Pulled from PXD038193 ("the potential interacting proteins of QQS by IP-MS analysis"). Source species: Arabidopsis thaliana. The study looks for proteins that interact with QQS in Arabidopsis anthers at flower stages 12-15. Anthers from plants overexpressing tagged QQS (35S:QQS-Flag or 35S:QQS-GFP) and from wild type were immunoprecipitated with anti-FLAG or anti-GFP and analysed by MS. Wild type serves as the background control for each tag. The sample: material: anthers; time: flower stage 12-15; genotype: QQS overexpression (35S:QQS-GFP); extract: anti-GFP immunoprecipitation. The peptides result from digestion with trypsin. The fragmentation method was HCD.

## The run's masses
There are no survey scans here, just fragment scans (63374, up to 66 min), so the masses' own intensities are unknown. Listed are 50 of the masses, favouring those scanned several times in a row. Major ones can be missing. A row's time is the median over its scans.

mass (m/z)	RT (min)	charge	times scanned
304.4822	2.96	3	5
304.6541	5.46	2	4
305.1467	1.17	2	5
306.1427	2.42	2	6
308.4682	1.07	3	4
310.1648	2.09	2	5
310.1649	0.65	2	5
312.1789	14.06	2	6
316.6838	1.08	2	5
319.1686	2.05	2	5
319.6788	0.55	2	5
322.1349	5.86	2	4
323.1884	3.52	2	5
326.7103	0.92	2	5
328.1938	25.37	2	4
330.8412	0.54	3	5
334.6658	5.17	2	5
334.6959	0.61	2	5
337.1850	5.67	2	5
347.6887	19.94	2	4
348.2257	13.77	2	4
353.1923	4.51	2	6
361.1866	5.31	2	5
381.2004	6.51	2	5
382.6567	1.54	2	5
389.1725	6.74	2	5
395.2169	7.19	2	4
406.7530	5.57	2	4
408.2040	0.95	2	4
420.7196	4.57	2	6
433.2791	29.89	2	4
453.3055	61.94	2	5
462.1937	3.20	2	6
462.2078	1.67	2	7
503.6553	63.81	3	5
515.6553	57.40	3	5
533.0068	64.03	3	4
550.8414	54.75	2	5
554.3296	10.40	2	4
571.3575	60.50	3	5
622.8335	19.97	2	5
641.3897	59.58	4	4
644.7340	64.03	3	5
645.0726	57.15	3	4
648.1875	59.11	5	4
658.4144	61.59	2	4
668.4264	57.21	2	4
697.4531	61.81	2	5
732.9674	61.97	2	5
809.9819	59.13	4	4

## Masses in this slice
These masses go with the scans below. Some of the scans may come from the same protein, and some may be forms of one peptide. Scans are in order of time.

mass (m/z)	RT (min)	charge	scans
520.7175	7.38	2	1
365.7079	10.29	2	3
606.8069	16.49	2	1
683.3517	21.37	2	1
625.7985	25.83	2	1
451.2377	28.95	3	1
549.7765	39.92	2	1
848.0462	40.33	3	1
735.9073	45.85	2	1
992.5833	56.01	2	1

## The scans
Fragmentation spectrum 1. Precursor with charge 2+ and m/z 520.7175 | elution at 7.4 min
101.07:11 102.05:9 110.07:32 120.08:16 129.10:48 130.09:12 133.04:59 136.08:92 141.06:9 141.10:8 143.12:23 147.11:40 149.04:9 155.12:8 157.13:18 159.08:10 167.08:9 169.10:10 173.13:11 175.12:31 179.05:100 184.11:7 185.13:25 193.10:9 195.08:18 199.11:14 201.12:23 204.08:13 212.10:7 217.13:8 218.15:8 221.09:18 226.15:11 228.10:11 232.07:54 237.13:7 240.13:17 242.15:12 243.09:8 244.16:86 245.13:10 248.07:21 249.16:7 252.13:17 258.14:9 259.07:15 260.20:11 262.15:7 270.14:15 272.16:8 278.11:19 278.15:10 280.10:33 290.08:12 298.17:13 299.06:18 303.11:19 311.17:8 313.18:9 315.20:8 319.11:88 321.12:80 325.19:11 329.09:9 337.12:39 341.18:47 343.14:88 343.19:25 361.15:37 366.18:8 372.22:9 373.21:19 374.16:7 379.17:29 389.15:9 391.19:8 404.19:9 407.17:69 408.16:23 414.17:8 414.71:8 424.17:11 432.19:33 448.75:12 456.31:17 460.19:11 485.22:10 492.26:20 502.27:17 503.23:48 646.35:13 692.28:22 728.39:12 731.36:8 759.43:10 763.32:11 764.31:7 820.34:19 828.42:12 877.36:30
Potential peptides: {"YGGAGEDESR": "90%"}
Source protein: Zinc finger CCCH domain-containing protein 58 (At5g18550, Q6NPN3)
Peak labels:
imm. Y: 136.08
y1: 175.12
y9: 877.36
y6: 692.28
b3: 278.11
y8: 820.34
b2: 221.09
y7: 763.32
imm. E: 102.05
a2: 193.10
y3: 391.19
y3-NH3: 374.16
y2: 262.15

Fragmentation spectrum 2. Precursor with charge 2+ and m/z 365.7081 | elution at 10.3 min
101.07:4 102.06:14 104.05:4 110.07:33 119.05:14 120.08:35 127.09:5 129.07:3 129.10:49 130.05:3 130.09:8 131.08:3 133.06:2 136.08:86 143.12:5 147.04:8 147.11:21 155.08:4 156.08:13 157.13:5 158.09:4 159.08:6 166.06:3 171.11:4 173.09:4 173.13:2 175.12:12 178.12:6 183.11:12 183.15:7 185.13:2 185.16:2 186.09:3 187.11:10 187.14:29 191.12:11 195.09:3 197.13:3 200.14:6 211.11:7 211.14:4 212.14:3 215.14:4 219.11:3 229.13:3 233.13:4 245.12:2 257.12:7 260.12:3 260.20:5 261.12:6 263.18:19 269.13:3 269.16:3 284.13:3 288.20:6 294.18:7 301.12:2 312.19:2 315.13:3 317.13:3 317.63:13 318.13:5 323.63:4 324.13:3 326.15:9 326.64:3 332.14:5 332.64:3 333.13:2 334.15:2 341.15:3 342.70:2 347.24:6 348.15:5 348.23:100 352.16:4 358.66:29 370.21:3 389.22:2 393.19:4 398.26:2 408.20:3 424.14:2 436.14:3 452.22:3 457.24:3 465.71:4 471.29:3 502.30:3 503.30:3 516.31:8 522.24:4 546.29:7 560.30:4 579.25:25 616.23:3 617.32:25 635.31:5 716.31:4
Potential peptides: {"LGADNLK": "30%", "another sequence or form": "70%"}
Source protein: Coatomer subunit zeta (AT9943_LOCUS1327, A0A7G2DVM6), if the peptide is right
Peak labels:
y1-H2O: 129.10
y6: 617.32
y1: 147.11
y1-NH3: 130.09
a2: 143.12
y2: 260.20
y5: 560.30
b2: 171.11

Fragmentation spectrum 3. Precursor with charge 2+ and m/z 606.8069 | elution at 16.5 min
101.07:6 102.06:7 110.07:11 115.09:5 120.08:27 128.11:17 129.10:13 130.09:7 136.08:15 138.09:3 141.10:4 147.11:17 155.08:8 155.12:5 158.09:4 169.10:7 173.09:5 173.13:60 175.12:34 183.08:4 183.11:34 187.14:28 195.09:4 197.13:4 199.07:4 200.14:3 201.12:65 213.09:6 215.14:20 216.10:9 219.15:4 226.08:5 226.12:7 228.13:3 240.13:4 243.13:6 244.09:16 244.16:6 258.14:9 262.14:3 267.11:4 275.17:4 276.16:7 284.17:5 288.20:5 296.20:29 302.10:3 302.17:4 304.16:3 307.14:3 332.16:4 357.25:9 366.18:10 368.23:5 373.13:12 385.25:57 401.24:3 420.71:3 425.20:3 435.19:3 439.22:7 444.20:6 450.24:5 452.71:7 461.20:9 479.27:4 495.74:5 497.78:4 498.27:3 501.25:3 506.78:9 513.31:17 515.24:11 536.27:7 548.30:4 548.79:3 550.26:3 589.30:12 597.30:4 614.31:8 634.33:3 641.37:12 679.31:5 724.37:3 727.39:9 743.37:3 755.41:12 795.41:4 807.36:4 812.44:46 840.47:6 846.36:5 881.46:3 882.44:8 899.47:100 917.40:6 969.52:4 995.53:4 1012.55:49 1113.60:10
Potential peptides: {"NEELLVAC(+57.02)HK": "90%"}
Source protein: Coatomer subunit zeta (AT9943_LOCUS1327, A0A7G2DVM6)
Peak labels:
y1: 147.11
b2: 244.09
y1-H2O: 129.10
b3: 373.13
imm. H: 110.07
y4: 515.24
y6: 727.39
a2: 216.10
y5: 614.31
y1-NH3: 130.09
imm. E: 102.06
y3: 444.20
y7: 840.47
y2: 284.17
b2-H2O: 226.08
y8: 969.52
Apparently also in the isolation window: VTLSGNQQPIR, 2+, precursor 606.84. Ions: y1 175.12, b2 201.12, y2 288.20, y3 385.25, b4 401.24, y4 513.31, y5 641.37, y6 755.41, y7 812.44, y8 899.47, y9 1012.55, y10 1113.60

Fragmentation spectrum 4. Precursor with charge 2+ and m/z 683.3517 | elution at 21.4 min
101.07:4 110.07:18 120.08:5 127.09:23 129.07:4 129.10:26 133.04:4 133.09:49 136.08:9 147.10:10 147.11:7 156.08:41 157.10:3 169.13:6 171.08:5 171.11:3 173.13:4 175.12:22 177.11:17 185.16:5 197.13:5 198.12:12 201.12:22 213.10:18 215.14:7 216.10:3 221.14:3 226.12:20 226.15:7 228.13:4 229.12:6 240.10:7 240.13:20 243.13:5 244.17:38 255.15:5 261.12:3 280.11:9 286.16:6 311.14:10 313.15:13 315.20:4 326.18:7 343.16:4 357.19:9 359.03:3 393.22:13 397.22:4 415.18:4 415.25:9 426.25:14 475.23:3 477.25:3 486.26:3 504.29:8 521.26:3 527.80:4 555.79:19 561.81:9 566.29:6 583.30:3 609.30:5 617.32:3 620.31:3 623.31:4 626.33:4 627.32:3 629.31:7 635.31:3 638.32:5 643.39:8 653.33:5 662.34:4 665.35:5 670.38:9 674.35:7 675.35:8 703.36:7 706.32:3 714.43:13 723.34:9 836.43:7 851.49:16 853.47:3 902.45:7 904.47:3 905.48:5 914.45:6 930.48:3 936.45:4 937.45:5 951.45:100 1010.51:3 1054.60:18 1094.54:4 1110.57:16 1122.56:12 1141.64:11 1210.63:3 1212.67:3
Potential peptides: no reliable match

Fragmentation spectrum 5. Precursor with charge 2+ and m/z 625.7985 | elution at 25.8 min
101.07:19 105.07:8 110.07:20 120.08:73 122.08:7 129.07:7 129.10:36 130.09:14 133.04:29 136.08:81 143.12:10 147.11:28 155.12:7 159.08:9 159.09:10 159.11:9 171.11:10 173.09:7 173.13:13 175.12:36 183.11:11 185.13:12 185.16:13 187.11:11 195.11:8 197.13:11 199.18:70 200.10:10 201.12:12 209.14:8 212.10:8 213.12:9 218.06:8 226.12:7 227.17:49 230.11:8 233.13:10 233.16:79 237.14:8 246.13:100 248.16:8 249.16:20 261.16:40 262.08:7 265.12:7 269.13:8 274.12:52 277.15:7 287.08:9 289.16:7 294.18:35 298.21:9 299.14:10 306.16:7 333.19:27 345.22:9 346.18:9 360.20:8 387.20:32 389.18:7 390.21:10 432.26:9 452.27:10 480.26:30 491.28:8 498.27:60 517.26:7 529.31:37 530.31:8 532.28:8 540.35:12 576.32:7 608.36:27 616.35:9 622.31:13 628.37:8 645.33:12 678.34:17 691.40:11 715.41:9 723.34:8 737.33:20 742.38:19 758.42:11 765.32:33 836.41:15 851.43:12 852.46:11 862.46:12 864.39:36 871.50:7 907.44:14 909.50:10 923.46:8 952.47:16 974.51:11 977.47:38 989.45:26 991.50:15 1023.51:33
Potential peptides: {"C(+57.02)LLVTNDEMR": "99%"}
Source protein: Proteinaceous RNase P 1, chloroplastic/mitochondrial (PRORP1, Q66GI4) (or a close relative)
Peak labels:
a2: 246.13
b2: 274.12
y8: 977.47
y7: 864.39
y1: 175.12
y6: 765.32
b3: 387.20
a1: 133.04
y2: 306.16

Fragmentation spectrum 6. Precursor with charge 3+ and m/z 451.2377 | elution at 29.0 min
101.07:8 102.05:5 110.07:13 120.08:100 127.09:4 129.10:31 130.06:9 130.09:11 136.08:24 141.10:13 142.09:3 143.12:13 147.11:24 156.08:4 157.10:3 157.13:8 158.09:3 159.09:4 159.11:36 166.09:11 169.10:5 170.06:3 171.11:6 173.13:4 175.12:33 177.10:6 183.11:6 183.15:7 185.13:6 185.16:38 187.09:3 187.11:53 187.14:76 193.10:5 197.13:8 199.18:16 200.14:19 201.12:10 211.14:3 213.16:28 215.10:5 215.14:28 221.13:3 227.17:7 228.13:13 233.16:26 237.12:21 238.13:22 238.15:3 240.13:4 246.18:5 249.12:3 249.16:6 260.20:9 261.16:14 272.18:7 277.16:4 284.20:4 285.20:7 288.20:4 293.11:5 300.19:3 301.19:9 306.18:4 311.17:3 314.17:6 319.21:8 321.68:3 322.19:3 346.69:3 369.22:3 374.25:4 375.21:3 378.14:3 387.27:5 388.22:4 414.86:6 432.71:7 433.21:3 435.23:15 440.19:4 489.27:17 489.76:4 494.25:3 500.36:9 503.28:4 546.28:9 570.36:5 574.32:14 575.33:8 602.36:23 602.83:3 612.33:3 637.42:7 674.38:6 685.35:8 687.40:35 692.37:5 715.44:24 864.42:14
Potential peptides: {"FLNLGDEKPYR": "99%"}
Source protein: Protein misato homolog 1 (At4g37190, A0A654FWA6)
Peak labels:
imm. F: 120.08
y1: 175.12
a2: 233.16
imm. Y: 136.08
y3: 435.23
b2: 261.16
y7: 864.42
y9++: 546.28
y7++: 432.71
y5: 692.37
imm. E: 102.05
y1-NH3: 158.09
y5++: 346.69

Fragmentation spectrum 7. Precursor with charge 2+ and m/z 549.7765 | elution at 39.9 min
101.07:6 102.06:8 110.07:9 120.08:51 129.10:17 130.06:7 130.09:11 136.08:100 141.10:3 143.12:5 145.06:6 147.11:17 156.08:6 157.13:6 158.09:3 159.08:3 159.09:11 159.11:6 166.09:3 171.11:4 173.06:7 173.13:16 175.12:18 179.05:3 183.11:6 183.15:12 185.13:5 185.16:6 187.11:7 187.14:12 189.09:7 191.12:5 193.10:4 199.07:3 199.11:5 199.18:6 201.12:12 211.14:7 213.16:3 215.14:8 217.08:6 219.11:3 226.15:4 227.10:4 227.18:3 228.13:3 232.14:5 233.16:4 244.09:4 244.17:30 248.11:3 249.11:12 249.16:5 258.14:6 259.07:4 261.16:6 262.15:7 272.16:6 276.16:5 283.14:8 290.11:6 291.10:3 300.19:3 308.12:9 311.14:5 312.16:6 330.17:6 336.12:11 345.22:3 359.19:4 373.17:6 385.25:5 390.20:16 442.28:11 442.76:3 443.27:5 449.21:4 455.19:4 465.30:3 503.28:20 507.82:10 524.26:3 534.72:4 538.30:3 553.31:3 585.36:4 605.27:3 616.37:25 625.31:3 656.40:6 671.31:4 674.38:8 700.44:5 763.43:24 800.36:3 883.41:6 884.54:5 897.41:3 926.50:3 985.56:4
Potential peptides: {"N(+0.98)GYFLLNEK": "98%"}
Source protein: Phosphoinositide phosphatase SAC7 (SAC7, Q9C5G5) (or a close relative)
Peak labels:
imm. Y: 136.08
imm. F: 120.08
y5: 616.37
y6: 763.43
y4: 503.28
y1-H2O: 129.10
y1: 147.11
y3: 390.20
b3: 336.12
y1-NH3: 130.09
a3: 308.12
imm. E: 102.06
b2: 173.06
a2: 145.06
y2-H2O: 258.14
y3-NH3: 373.17
y2: 276.16
y7: 926.50

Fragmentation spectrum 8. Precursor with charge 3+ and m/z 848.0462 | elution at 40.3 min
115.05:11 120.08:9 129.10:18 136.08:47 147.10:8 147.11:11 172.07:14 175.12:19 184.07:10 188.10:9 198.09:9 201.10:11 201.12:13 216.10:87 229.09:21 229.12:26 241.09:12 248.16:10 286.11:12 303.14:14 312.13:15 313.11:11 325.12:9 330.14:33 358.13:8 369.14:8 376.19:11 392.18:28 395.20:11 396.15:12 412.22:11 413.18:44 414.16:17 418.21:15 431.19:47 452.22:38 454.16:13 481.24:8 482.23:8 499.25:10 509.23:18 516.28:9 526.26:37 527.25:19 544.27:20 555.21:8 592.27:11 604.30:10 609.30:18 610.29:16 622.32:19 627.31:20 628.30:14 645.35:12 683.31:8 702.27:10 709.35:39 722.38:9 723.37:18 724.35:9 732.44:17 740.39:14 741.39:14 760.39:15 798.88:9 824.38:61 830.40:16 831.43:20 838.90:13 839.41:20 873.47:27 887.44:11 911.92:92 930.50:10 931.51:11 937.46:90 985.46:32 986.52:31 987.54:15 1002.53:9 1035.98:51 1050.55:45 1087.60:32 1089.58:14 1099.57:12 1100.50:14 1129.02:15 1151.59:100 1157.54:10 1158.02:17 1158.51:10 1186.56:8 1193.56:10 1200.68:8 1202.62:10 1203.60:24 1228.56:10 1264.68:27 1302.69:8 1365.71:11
Potential peptides: {"GGGGGGETFPERPDEPDC(+57.02)IYYLR": "99%"}
Source protein: Zinc finger CCCH domain-containing protein 58 (At5g18550, Q6NPN3)
Peak labels:
y14++: 911.92
y16++: 1035.98
imm. Y: 136.08
y15++: 985.46
b4: 229.09
y1: 175.12
y18++: 1129.02
b3: 172.07
y17++: 1100.50
b7-H2O: 454.16
b5: 286.11
y6: 887.44
a4: 201.10
b2: 115.05
y9: 1228.56
imm. F: 120.08
b6-H2O: 325.12
y12++: 798.88
b8-H2O: 555.21
Apparently also in the isolation window: TNNTLTIIDSGIGM(+15.99)TK, 2+, precursor 847.94. Ions: y1 147.11, b2 216.10, y2 248.16, b3 330.14, y3 395.20, b4 431.19, y4 452.22, b5 544.27, y6 622.32, y7 709.35, y8 824.38, y9 937.46, y10 1050.55, y11 1151.59, y12 1264.68

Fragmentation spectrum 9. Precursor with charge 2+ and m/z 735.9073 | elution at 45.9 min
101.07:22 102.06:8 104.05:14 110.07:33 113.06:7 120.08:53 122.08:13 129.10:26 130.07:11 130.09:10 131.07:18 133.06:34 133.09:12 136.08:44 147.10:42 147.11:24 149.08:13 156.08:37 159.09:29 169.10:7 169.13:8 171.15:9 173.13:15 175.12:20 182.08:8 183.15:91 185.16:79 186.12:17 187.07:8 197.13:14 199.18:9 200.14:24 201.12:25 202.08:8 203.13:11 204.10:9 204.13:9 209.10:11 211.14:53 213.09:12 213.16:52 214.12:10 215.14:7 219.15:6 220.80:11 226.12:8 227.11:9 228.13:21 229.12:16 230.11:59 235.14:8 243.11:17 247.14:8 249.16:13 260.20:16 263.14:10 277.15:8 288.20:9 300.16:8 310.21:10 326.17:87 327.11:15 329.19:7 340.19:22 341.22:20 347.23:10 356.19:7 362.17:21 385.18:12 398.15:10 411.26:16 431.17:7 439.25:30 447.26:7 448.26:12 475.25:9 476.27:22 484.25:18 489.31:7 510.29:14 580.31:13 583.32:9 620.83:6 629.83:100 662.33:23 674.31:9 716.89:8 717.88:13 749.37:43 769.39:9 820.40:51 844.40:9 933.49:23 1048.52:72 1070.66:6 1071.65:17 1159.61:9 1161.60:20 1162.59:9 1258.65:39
Potential peptides: {"VLPLDLASGEESLK": "99%"}
Source protein: T21P5.25 protein (T21P5.25, Q9SRN7)
Peak labels:
y12++: 629.83
PLD internal: 326.17
a2: 185.16
y10: 1048.52
b2: 213.16
y8: 820.40
y7: 749.37
y12: 1258.65
LPLD internal: 439.25
y1-H2O: 129.10
y1: 147.11
y6: 662.33
y9: 933.49
y11: 1161.60
y2: 260.20
PLDLA internal: 510.29
y1-NH3: 130.09
y3: 347.23
b3: 310.21
DLA internal: 300.16
imm. E: 102.06
y12-H2O++: 620.83

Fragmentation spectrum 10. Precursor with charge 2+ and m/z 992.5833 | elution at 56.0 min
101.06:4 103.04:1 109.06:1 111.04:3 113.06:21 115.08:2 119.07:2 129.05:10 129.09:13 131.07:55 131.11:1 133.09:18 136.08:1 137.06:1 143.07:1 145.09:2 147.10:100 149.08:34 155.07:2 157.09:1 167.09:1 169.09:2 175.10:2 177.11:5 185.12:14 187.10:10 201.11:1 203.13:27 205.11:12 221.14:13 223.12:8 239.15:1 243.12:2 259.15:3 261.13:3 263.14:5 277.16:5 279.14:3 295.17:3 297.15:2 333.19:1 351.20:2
Potential peptides: no confident match

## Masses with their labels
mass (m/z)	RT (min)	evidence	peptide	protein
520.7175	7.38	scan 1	YGGAGEDESR	At5g18550
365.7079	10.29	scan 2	LGADNLK (only a guess)	Coatomer subunit zeta (A0A7G2DVM6), if the peptide is right
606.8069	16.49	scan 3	NEELLVAC(+57.02)HK	Coatomer subunit zeta (A0A7G2DVM6)
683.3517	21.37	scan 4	unknown	-
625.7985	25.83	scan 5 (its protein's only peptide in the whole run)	C(+57.02)LLVTNDEMR	PRORP1 (or a close relative) (rests on one peptide)
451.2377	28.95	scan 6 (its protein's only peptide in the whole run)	FLNLGDEKPYR	Protein misato homolog 1 (A0A654FWA6) (rests on one peptide)
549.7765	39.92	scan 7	N(+0.98)GYFLLNEK	SAC7 (or a close relative)
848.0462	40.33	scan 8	GGGGGGETFPERPDEPDC(+57.02)IYYLR	At5g18550
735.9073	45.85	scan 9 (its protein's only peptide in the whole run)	VLPLDLASGEESLK	T21P5.25 (rests on one peptide)
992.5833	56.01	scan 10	unknown	-

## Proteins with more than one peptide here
- Scans 1 and 8: 2 peptides of Zinc finger CCCH domain-containing protein 58 (At5g18550, Q6NPN3). These scans cover residues 4-13 and 40-62 of its 465 residues.